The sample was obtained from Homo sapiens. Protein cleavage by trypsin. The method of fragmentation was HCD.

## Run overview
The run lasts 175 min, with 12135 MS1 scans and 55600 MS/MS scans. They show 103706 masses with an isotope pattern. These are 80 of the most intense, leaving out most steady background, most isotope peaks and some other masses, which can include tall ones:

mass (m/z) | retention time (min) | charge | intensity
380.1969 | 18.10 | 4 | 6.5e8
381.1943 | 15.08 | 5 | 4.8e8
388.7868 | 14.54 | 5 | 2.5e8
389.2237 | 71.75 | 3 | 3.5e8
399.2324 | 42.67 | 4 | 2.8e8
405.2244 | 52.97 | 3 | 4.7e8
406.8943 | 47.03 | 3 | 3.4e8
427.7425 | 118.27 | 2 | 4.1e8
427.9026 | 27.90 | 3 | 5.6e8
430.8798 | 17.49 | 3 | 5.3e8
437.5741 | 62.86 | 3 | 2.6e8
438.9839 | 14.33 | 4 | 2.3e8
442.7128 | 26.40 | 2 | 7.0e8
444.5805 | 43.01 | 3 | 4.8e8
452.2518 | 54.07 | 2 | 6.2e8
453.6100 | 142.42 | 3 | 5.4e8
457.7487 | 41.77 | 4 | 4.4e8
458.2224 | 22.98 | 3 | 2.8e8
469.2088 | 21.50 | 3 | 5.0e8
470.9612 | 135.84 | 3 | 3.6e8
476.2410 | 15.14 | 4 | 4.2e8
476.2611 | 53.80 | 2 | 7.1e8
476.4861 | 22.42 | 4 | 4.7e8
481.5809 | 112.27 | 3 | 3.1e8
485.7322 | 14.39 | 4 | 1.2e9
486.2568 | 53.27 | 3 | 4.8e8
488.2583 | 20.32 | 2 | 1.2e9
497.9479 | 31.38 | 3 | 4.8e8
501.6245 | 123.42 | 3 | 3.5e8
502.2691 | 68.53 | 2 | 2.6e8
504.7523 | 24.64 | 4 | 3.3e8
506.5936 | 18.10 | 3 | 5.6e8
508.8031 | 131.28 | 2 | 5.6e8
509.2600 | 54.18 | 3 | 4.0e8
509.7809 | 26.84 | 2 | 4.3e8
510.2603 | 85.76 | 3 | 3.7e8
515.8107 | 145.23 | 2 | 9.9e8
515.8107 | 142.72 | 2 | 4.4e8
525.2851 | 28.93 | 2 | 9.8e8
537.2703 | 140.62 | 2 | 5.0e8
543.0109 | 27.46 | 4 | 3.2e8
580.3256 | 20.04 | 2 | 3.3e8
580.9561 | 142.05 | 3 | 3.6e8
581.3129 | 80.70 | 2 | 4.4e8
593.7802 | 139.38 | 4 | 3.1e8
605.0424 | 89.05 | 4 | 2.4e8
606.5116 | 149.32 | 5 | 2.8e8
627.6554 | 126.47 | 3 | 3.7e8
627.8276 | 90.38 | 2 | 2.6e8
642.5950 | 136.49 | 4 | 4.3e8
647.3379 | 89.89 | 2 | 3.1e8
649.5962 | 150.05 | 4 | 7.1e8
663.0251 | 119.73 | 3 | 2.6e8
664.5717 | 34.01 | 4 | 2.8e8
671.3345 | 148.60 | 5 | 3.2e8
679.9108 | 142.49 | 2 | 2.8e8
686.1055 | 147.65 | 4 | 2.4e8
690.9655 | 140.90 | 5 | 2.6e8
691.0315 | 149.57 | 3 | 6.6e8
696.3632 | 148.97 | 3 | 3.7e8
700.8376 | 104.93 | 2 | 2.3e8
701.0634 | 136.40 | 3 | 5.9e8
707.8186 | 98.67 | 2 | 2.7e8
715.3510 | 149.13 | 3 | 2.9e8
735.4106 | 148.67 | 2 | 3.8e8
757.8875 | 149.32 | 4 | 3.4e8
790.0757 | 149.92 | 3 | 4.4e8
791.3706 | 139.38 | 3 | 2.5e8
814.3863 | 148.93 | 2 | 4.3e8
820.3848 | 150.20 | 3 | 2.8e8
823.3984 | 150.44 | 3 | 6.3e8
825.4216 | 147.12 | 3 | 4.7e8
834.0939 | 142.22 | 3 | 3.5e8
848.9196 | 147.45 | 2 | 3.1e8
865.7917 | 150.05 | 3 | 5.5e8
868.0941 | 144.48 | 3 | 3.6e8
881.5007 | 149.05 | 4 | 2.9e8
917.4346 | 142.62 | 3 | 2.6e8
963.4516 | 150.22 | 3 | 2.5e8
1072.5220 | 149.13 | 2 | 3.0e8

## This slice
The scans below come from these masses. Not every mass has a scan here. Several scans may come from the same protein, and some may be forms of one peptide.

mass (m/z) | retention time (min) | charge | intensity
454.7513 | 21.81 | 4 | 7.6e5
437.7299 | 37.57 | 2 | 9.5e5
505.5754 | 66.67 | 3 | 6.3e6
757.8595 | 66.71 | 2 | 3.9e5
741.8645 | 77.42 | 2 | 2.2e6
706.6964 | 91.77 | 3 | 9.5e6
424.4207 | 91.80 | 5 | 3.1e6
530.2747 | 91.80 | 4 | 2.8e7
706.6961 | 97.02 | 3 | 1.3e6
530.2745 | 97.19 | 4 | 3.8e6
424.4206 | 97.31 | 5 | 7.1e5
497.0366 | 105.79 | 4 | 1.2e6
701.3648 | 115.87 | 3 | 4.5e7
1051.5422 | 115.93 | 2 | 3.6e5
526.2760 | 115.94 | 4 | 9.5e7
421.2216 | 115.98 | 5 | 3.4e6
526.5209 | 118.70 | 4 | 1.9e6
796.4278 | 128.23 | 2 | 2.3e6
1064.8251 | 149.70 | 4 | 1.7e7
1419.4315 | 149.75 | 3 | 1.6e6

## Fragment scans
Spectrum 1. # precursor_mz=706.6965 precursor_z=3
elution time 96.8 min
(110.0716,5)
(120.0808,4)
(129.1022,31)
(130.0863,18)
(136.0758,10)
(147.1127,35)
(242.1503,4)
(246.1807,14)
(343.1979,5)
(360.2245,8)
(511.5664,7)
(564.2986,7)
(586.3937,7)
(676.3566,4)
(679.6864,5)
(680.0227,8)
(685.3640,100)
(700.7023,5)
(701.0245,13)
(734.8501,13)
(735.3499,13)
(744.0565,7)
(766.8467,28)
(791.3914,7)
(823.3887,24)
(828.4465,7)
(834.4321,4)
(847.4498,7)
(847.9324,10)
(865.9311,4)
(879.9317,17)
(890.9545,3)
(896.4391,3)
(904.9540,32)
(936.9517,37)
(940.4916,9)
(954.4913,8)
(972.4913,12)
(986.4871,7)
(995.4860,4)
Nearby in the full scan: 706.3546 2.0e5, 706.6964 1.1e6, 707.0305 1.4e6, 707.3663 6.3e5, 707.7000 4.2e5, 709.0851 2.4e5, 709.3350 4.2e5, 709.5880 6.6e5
Peak assignments:
110.0716	imm H
129.1022	y1-H2O
130.0863	y1-NH3
136.0758	imm Y
147.1127	y1
246.1807	y2
343.1979	y3-NH3
360.2245	y3
586.3937	y5
685.3640	precursor-CH4SO(3+)
701.0245	precursor-NH3(3+)
766.8467	b12(2+)
823.3887	b13(2+)
879.9317	b14(2+)
936.9517	b15(2+)
986.4871	b16(2+)
Peptide: SEM(ox)ARHLREYQDLLNVK (0.90)
From: Alpha-internexin (INA, Q16352)

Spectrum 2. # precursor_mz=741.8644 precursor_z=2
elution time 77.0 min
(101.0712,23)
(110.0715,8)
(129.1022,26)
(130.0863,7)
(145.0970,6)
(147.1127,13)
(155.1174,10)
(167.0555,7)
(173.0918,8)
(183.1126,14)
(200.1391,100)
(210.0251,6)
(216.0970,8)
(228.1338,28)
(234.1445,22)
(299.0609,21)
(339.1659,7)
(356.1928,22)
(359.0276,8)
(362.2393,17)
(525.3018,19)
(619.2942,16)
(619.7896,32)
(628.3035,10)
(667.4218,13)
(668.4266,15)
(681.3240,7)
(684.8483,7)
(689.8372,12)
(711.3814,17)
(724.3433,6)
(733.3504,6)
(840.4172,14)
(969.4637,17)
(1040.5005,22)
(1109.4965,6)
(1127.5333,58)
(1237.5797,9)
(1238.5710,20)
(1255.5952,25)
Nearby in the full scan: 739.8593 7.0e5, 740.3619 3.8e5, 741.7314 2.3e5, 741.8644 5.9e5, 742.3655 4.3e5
Peak assignments:
101.0712	imm Q
129.1022	y1-H2O
130.0863	y1-NH3
147.1127	y1
200.1391	a2
216.0970	internal-QS
228.1338	b2
234.1445	y2
339.1659	b3-NH3
356.1928	b3
362.2393	y3
525.3018	y4
619.2942	y10-H2O(2+)
619.7896	y10-NH3(2+)
628.3035	y10(2+)
684.8483	y11(2+)
711.3814	y5
733.3504	precursor-NH3(2+)
840.4172	y6
969.4637	y7
1040.5005	y8
1127.5333	y9
1237.5797	y10-H2O
1238.5710	y10-NH3
1255.5952	y10
Peptide: NLQSAEEWYKSK (0.99)
From: Alpha-internexin (INA, Q16352)

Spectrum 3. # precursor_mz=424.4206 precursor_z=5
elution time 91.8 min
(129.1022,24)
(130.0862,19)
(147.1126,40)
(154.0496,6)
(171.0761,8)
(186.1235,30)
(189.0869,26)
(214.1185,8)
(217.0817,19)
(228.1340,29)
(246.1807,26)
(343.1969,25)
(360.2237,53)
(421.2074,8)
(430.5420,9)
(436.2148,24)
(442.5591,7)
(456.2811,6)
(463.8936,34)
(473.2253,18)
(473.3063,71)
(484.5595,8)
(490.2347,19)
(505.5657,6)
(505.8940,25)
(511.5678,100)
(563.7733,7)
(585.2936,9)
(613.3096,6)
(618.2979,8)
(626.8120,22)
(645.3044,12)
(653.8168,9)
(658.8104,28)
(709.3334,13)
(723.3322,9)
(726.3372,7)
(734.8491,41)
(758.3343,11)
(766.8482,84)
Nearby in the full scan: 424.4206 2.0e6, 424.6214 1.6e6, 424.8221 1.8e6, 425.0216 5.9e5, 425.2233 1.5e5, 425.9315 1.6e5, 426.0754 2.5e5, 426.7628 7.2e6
Same neutral mass as scan 1, in a different charge state, but 5 min earlier. Shared peaks include that scan's b12(2+), y1, y2 and y3.
Peak assignments:
129.1022	y1-H2O
130.0862	y1-NH3
147.1126	y1
186.1235	internal-NV-CO
189.0869	a2
214.1185	internal-NV
217.0817	b2
228.1340	internal-LN
246.1807	y2
343.1969	y3-NH3
360.2237	y3
430.5420	b10(3+)
456.2811	y4-NH3
473.2253	b11(3+)
473.3063	y4
511.5678	b12(3+)
563.7733	b9(2+)
645.3044	b10(2+)
709.3334	b11(2+)
758.3343	b12-NH3(2+)
766.8482	b12(2+)
Peptide: SEM(ox)ARHLREYQDLLNVK (0.99)
From: Alpha-internexin (INA, Q16352)

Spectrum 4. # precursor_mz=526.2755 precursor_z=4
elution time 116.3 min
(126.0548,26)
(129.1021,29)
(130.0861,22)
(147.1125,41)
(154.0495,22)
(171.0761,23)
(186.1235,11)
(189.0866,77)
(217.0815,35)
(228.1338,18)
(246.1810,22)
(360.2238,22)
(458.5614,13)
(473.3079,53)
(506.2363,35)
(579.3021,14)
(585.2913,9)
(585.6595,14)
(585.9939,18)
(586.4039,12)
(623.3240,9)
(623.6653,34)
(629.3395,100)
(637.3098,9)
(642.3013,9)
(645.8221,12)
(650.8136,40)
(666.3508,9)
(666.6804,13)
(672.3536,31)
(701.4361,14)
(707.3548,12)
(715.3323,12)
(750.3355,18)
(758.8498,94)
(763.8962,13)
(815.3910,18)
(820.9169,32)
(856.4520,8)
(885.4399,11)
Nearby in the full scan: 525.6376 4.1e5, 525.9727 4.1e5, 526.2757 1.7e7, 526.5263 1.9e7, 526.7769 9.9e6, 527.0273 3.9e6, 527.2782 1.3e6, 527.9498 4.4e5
Relative to scan 3, this peptide measures about 15.99 Da lighter. The peaks in common include scan 3's b2, y1, y2, y3 and y4. Shifted by that mass, divided by the ion's charge: that scan's b10(2+) to 637.3098, b12(2+) to 758.8498, b12(3+) to 506.2363.
Peak assignments:
129.1021	y1-H2O
130.0861	y1-NH3
147.1125	y1
189.0866	a2
217.0815	b2
228.1338	internal-LN
246.1810	y2
360.2238	y3
473.3079	y4
506.2363	b12(3+)
585.6595	y14(3+)
585.9939	y14(3+) M+1
629.3395	y15(3+)
637.3098	b10(2+)
672.3536	y16(3+)
750.3355	b12-NH3(2+)
758.8498	b12(2+)
815.3910	b13(2+)
Peptide: SEMARHLREYQDLLNVK (0.99)
From: Alpha-internexin (INA, Q16352)

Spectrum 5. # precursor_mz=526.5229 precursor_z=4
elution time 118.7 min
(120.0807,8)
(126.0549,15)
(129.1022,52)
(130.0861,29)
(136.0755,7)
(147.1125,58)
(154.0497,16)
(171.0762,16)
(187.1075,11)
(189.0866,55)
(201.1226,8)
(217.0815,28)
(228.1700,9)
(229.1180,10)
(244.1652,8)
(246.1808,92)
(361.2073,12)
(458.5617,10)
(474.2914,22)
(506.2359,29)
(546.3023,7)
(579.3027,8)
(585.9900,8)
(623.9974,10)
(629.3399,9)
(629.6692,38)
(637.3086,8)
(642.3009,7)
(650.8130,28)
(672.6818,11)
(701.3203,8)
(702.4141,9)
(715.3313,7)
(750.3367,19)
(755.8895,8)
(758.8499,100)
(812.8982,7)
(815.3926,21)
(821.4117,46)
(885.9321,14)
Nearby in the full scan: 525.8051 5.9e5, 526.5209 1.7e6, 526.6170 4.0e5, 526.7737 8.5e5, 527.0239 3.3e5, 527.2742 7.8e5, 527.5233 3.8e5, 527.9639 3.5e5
Against scan 4, the neutral mass is about 0.99 Da heavier. The peaks in common include scan 4's b2, b10(2+), b12(2+), b12(3+), b13(2+), y1 and y2. Shifted by that mass, divided by the ion's charge: scan 4's y3 to 361.2073, y4 to 474.2914, y14(3+) to 585.9900, y15(3+) to 629.6692, y16(3+) to 672.6818.
Peak assignments:
129.1022	y1-H2O
130.0861	y1-NH3
136.0755	imm Y
147.1125	y1
189.0866	a2
201.1226	internal-DL-CO
217.0815	b2
228.1700	y2-H2O
229.1180	internal-DL
246.1808	y2
361.2073	y3
474.2914	y4
506.2359	b12(3+)
585.9900	y14(3+)
629.6692	y15(3+)
637.3086	b10(2+)
672.6818	y16(3+)
750.3367	b12-NH3(2+)
758.8499	b12(2+)
815.3926	b13(2+)
Peptide: SEMARHLREYQDLLN(deam)VK (0.99)
From: Alpha-internexin (INA, Q16352)

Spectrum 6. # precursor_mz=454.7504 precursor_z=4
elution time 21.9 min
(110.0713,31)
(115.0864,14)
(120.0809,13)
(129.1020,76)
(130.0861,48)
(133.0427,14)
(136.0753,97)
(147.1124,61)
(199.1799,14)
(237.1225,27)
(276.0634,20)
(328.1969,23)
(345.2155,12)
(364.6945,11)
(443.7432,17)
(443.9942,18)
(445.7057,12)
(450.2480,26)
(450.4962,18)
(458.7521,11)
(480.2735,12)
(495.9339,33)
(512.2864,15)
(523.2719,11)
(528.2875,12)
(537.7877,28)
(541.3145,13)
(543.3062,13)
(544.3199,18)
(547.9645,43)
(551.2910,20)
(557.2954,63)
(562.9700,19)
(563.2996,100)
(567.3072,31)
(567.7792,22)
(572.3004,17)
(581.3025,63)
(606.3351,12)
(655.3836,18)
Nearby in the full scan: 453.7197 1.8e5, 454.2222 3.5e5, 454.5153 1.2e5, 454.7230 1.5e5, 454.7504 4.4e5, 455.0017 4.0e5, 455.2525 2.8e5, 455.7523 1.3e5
Peak assignments:
129.1020	y1-H2O
130.0861	y1-NH3
136.0753	imm Y
147.1124	y1
237.1225	a2
328.1969	y6(2+)
450.2480	precursor-H2O(4+)
450.4962	precursor-NH3(4+)
458.7521	b7(2+)
495.9339	b13(3+)
528.2875	b14(3+)
537.7877	b9(2+)
557.2954	b15(3+)
572.3004	b10-H2O(2+)
581.3025	b10(2+)
655.3836	y6
Peptide: TYLRRPEASSPARPSK (0.90)
From: Receptor-type tyrosine-protein phosphatase N2 (PTPRN2, Q92932)

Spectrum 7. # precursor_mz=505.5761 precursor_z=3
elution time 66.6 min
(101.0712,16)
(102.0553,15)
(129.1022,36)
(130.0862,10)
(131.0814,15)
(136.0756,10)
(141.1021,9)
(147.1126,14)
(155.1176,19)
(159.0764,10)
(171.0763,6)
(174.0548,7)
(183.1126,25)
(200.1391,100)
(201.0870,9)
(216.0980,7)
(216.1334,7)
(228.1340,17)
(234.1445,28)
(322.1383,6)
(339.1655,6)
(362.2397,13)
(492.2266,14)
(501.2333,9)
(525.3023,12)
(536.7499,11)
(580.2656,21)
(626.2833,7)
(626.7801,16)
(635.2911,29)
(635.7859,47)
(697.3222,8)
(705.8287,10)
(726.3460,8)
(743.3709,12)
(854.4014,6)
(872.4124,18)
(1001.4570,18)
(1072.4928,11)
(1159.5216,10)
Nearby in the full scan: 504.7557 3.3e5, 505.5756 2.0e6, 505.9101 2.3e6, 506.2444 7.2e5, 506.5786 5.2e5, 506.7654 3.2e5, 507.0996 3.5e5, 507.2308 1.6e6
Relative to scan 2, the neutral mass is about 31.99 Da heavier. The peaks in common include scan 2's b2, y1, y2, y3 and y4. Shifted by that mass: that scan's y5 to 743.3709, y6 to 872.4124, y7 to 1001.4570, y8 to 1072.4928, y9 to 1159.5216.
Peak assignments:
101.0712	imm Q
102.0553	imm E
129.1022	y1-H2O
130.0862	y1-NH3
131.0814	internal-SA-CO
136.0756	imm Y
147.1126	y1
159.0764	internal-SA
200.1391	a2
201.0870	internal-AE
216.0980	internal-QS
216.1334	y2-H2O
228.1340	b2
234.1445	y2
339.1655	b3-NH3
362.2397	y3
492.2266	y7-H2O(2+)
501.2333	y7(2+)
525.3023	y4
536.7499	y8(2+)
580.2656	y9(2+)
626.2833	b6-NH3
635.2911	y10-H2O(2+)
635.7859	y10-NH3(2+)
726.3460	y5-NH3
743.3709	y5
854.4014	y6-H2O
872.4124	y6
1001.4570	y7
1072.4928	y8
1159.5216	y9
Peptide: NLQSAEEW(diox)YKSK (0.90)
From: Alpha-internexin (INA, Q16352)

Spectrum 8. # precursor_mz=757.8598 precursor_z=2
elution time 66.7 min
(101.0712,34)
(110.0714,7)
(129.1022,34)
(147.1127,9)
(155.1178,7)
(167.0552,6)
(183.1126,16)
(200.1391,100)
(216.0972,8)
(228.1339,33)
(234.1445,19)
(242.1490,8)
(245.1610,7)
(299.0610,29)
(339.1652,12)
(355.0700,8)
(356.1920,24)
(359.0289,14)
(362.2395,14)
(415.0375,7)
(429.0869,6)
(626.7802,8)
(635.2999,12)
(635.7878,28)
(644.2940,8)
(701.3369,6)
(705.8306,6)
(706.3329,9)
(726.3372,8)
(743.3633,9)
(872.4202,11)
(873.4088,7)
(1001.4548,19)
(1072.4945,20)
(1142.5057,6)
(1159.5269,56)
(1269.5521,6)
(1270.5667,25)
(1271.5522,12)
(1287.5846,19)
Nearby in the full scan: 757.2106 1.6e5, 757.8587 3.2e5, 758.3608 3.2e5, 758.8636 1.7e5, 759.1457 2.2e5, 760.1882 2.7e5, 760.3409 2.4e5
The same neutral mass as scan 7, at another charge and at about the same time. The peaks in common include that scan's b2, y1, y2, y3, y6, y7, y8 and y9.
Peak assignments:
101.0712	imm Q
129.1022	y1-H2O
147.1127	y1
200.1391	a2
216.0972	internal-QS
228.1339	b2
234.1445	y2
242.1490	internal-LQ
339.1652	b3-NH3
356.1920	b3
362.2395	y3
635.7878	y10-NH3(2+)
644.2940	y10(2+)
872.4202	y6
1001.4548	y7
1072.4945	y8
1142.5057	y9-NH3
1159.5269	y9
1270.5667	y10-NH3
1287.5846	y10
Peptide: NLQSAEEW(diox)YKSK (0.90)
From: Alpha-internexin (INA, Q16352)

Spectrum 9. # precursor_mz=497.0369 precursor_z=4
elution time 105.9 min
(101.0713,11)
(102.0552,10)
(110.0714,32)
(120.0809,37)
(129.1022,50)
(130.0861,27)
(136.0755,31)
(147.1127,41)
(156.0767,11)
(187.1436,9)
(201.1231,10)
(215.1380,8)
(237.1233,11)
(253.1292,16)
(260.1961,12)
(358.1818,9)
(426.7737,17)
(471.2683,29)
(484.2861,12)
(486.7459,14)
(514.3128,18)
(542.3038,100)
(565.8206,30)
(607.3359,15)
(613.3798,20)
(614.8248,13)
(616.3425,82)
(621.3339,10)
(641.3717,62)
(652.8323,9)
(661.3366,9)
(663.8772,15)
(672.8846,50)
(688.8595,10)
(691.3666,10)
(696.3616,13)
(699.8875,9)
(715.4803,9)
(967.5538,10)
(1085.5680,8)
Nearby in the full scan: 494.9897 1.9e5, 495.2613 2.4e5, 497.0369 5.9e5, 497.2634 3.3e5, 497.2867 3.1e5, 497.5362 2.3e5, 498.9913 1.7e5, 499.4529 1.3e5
Peak assignments:
110.0714	imm H
129.1022	y1-H2O
130.0861	y1-NH3
136.0755	imm Y
147.1127	y1
187.1436	y3(2+)
201.1231	internal-SL
215.1380	internal-LT
260.1961	y2
358.1818	b3
426.7737	y7(2+)
471.2683	b4
484.2861	y8(2+)
514.3128	a5
542.3038	b5
565.8206	y9(2+)
607.3359	y10-H2O(2+)
613.3798	a6
616.3425	y10(2+)
641.3717	b6
663.8772	y11-H2O(2+)
672.8846	y11(2+)
715.4803	y6
Peptide: NRSLAVLTYDHSRVLLK (0.99)
From: Receptor-type tyrosine-protein phosphatase N2 (PTPRN2, Q92932)

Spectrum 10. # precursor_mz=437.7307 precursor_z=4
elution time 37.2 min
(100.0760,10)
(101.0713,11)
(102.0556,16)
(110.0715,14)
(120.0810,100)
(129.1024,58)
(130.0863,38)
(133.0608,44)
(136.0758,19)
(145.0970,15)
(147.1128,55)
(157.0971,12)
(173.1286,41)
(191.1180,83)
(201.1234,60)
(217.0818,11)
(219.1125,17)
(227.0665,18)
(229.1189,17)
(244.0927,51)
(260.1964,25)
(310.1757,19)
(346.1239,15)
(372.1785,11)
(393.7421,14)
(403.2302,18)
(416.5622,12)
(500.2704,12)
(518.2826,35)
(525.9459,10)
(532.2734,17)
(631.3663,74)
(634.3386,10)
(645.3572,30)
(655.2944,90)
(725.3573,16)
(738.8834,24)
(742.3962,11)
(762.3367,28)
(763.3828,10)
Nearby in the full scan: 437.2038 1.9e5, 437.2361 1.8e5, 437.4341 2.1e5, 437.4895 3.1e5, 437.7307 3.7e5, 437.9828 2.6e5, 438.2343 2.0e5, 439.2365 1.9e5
Peak assignments:
102.0556	imm E
129.1024	y1-H2O
130.0863	y1-NH3
145.0970	a2
147.1128	y1
260.1964	y2
416.5622	y11(3+)
525.9459	y14(3+)
634.3386	y6
738.8834	y13(2+)
763.3828	y7
Peptide: ATVDNKDKLEETSGLK (0.90)
From: Receptor-type tyrosine-protein phosphatase N2 (PTPRN2, Q92932)

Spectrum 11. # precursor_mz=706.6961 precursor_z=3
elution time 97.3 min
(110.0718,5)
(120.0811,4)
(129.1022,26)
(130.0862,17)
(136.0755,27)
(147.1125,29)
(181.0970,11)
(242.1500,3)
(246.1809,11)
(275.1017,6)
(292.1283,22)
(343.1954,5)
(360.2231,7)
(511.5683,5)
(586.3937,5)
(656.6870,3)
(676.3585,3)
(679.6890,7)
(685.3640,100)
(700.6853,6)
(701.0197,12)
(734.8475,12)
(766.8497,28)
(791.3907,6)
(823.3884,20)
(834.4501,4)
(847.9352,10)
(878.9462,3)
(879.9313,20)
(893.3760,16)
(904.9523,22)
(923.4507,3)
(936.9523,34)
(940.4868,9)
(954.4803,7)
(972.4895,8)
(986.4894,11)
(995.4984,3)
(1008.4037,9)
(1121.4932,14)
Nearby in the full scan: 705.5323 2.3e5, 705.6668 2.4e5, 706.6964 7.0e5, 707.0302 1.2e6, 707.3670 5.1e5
Same neutral mass as scan 3, in a different charge state, but 6 min later. Recurring here: that scan's b12(2+), y1, y2 and y3.
Peak assignments:
110.0718	imm H
129.1022	y1-H2O
130.0862	y1-NH3
136.0755	imm Y
147.1125	y1
246.1809	y2
292.1283	internal-YQ
343.1954	y3-NH3
360.2231	y3
586.3937	y5
685.3640	precursor-CH4SO(3+)
700.6853	precursor-H2O(3+)
701.0197	precursor-NH3(3+)
766.8497	b12(2+)
823.3884	b13(2+)
879.9313	b14(2+)
936.9523	b15(2+)
986.4894	b16(2+)
Peptide: SEM(ox)ARHLREYQDLLNVK (0.90)
From: Alpha-internexin (INA, Q16352)

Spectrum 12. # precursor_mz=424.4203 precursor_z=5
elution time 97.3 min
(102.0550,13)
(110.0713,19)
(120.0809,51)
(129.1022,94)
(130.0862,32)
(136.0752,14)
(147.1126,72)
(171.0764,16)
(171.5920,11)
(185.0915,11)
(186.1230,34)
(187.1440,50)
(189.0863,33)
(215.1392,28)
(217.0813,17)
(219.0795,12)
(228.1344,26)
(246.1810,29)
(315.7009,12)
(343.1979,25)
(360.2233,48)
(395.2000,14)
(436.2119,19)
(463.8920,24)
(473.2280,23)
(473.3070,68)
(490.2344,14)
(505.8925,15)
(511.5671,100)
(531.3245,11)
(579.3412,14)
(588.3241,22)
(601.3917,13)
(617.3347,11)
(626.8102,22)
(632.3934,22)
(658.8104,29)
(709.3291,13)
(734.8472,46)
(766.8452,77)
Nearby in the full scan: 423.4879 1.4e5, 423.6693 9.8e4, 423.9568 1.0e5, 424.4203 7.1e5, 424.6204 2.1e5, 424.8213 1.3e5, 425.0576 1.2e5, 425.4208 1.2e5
Same neutral mass as scan 11, in a different charge state and at about the same time. Shared peaks include scan 11's b12(2+), y1, y2 and y3.
Peak assignments:
102.0550	imm E
110.0713	imm H
129.1022	y1-H2O
130.0862	y1-NH3
136.0752	imm Y
147.1126	y1
189.0863	a2
217.0813	b2
219.0795	internal-M(ox)A
228.1344	internal-LN
246.1810	y2
343.1979	y3-NH3
360.2233	y3
473.2280	b11(3+)
473.3070	y4
511.5671	b12(3+)
709.3291	b11(2+)
766.8452	b12(2+)
Peptide: SEM(ox)ARHLREYQDLLNVK (0.90)
From: Alpha-internexin (INA, Q16352)

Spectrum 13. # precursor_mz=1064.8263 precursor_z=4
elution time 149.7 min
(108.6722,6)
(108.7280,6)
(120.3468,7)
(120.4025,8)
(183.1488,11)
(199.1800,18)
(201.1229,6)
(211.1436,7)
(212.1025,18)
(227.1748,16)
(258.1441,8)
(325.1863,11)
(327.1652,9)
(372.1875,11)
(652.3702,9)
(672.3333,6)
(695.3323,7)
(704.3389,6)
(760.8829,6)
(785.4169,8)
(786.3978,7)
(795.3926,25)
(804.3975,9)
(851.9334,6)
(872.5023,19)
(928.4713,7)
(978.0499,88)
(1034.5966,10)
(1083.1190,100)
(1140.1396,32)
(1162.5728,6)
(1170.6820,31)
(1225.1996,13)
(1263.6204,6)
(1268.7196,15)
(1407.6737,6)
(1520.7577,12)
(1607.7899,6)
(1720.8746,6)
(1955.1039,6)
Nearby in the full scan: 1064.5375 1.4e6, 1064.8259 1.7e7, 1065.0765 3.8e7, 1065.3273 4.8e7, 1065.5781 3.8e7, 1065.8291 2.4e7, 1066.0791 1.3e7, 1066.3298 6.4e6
Peak assignments:
183.1488	internal-PL-CO
199.1800	a2
201.1229	internal-LS
211.1436	internal-PL
212.1025	internal-NP
227.1748	b2
258.1441	internal-SGL
325.1863	internal-LNP
372.1875	internal-SGLN
652.3702	y18(3+)
672.3333	internal-PNPSYL
695.3323	b13-H2O(2+)
704.3389	b13(2+)
760.8829	b14(2+)
795.3926	b15-H2O(2+)
804.3975	b15(2+)
851.9334	b16-H2O(2+)
872.5023	y16(2+)
928.4713	b8
978.0499	y18(2+)
1034.5966	y19(2+)
1083.1190	y20(2+)
1140.1396	y21(2+)
1162.5728	b10
1170.6820	y11
1225.1996	y23(2+)
1263.6204	b11
1268.7196	y24(2+)
1407.6737	b13
1520.7577	b14
1607.7899	b15
1720.8746	b16
1955.1039	y18
Peptide: LLEGEETRFSTSGLSISGLNPLPNPSYLLPPRILSATTSK (0.90)
From: Alpha-internexin (INA, Q16352)

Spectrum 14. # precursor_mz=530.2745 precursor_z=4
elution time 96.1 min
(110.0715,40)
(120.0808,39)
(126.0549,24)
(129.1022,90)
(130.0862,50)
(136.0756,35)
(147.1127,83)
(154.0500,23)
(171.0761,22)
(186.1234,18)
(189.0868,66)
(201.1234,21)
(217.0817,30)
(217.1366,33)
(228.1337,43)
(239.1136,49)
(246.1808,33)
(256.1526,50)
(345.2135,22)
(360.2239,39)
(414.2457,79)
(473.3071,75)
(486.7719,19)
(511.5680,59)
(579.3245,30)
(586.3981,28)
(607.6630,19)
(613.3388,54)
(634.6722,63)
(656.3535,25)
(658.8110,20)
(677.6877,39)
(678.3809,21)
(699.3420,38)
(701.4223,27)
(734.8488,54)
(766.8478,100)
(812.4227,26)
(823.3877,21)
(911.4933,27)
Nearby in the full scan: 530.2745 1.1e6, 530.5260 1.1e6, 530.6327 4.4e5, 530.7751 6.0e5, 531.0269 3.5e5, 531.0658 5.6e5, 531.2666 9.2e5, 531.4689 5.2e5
Same neutral mass as scan 1, at another charge. Shared peaks include that scan's b12(2+), b13(2+), y1, y2 and y3.
Peak assignments:
110.0715	imm H
129.1022	y1-H2O
130.0862	y1-NH3
136.0756	imm Y
147.1127	y1
189.0868	a2
217.0817	b2
228.1337	internal-LN
246.1808	y2
360.2239	y3
473.3071	y4
511.5680	b12(3+)
634.6722	y15(3+)
677.6877	y16(3+)
701.4223	y6
766.8478	b12(2+)
823.3877	b13(2+)
Peptide: SEM(ox)ARHLREYQDLLNVK (0.99)
From: Alpha-internexin (INA, Q16352)

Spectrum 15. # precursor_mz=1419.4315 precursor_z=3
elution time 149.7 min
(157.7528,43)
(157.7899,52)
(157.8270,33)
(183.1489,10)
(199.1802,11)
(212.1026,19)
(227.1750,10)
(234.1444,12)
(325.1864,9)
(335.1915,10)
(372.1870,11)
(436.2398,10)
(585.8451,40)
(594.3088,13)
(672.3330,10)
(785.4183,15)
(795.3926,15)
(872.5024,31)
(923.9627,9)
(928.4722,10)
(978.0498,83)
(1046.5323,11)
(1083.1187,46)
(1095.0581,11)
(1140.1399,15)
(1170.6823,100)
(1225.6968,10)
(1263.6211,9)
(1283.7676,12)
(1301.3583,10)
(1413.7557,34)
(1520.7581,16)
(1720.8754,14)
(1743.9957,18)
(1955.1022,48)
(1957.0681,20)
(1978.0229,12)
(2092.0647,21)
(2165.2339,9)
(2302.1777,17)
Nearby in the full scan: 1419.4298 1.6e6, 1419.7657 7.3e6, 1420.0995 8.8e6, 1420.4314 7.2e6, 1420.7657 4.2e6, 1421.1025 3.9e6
Same neutral mass as scan 13, in a different charge state and at about the same time. Recurring here: that scan's b14, b16, y11, y16(2+), y18, y18(2+), y20(2+) and y21(2+).
Peak assignments:
199.1802	a2
212.1026	internal-NP
227.1750	b2
234.1444	y2
325.1864	internal-LNP
335.1915	y3
372.1870	internal-SGLN
436.2398	y4
585.8451	y11(2+)
594.3088	y6
672.3330	internal-PNPSYL
795.3926	b15-H2O(2+)
872.5024	y16(2+)
923.9627	b18-H2O(2+)
928.4722	b8
978.0498	y18(2+)
1046.5323	b20(2+)
1083.1187	y20(2+)
1095.0581	b21(2+)
1140.1399	y21(2+)
1170.6823	y11
1263.6211	b11
1283.7676	y12
1413.7557	precursor-NH3(3+)
1520.7581	b14
1720.8754	b16
1743.9957	y16
1955.1022	y18
1978.0229	b19
2092.0647	b20
2165.2339	y20
2302.1777	b22
Peptide: LLEGEETRFSTSGLSISGLNPLPNPSYLLPPRILSATTSK (0.90)
From: Alpha-internexin (INA, Q16352)

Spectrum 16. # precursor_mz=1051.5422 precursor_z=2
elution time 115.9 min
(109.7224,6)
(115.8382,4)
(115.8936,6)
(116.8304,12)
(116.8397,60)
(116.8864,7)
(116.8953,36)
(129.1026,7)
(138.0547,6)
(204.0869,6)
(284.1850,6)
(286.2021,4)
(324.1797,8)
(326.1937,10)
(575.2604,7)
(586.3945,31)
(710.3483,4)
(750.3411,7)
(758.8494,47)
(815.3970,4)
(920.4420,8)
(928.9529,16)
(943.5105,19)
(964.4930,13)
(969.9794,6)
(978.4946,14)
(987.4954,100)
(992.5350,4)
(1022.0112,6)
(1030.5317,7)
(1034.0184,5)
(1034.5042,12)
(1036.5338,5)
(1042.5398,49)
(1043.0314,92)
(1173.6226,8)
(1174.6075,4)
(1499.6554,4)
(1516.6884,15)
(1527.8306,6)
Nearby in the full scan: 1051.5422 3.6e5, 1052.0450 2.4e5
Against scan 11, this peptide measures about 16.00 Da lighter. Shared peaks include scan 11's y5. Shifted by that mass, divided by the ion's charge: that scan's b12(2+) to 758.8494, b13(2+) to 815.3970, b15(2+) to 928.9529, b16(2+) to 978.4946.
Peak assignments:
129.1026	y1-H2O
575.2604	b5
586.3945	y5
750.3411	b12-NH3(2+)
758.8494	b12(2+)
815.3970	b13(2+)
920.4420	b15-NH3(2+)
928.9529	b15(2+)
943.5105	y15(2+)
964.4930	b8-NH3
969.9794	b16-NH3(2+)
978.4946	b16(2+)
992.5350	y8
1042.5398	precursor-H2O(2+)
1043.0314	precursor-NH3(2+)
1499.6554	b12-NH3
1516.6884	b12
1527.8306	y12
Peptide: SEMARHLREYQDLLNVK (0.90)
From: Alpha-internexin (INA, Q16352)

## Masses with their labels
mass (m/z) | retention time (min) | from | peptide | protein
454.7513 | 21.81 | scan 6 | TYLRRPEASSPARPSK | PTPRN2
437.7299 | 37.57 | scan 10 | ATVDNKDKLEETSGLK | PTPRN2
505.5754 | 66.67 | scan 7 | NLQSAEEW(diox)YKSK | INA
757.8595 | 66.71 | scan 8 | NLQSAEEW(diox)YKSK | INA
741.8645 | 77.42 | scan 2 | NLQSAEEWYKSK | INA
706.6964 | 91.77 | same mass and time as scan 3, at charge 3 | SEM(ox)ARHLREYQDLLNVK | INA
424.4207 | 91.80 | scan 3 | SEM(ox)ARHLREYQDLLNVK | INA
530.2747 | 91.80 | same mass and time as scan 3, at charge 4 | SEM(ox)ARHLREYQDLLNVK | INA
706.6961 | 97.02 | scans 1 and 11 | SEM(ox)ARHLREYQDLLNVK | INA
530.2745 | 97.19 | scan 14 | SEM(ox)ARHLREYQDLLNVK | INA
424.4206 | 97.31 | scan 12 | SEM(ox)ARHLREYQDLLNVK | INA
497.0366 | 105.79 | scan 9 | NRSLAVLTYDHSRVLLK | PTPRN2
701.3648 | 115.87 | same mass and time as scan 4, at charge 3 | SEMARHLREYQDLLNVK | INA
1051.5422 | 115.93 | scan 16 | SEMARHLREYQDLLNVK | INA
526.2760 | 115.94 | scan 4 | SEMARHLREYQDLLNVK | INA
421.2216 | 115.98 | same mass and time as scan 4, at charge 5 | SEMARHLREYQDLLNVK | INA
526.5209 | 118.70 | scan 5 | SEMARHLREYQDLLN(deam)VK | INA
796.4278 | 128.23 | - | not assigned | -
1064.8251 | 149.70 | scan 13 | LLEGEETRFSTSGLSISGLNPLPNPSYLLPPRILSATTSK | INA
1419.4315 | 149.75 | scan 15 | LLEGEETRFSTSGLSISGLNPLPNPSYLLPPRILSATTSK | INA

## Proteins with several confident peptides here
- Scans 1, 2, 3, 4, 5, 7, 8, 11, 12, 13, 14, 15 and 16: 3 peptides of Alpha-internexin (INA, Q16352). These scans cover residues 279-290, 370-386 and 399-438 of its 499 residues.
- Scans 6, 9 and 10: 3 peptides of Receptor-type tyrosine-protein phosphatase N2 (PTPRN2, Q92932). These scans cover residues 115-130, 573-588 and 774-790 of its 1015 residues.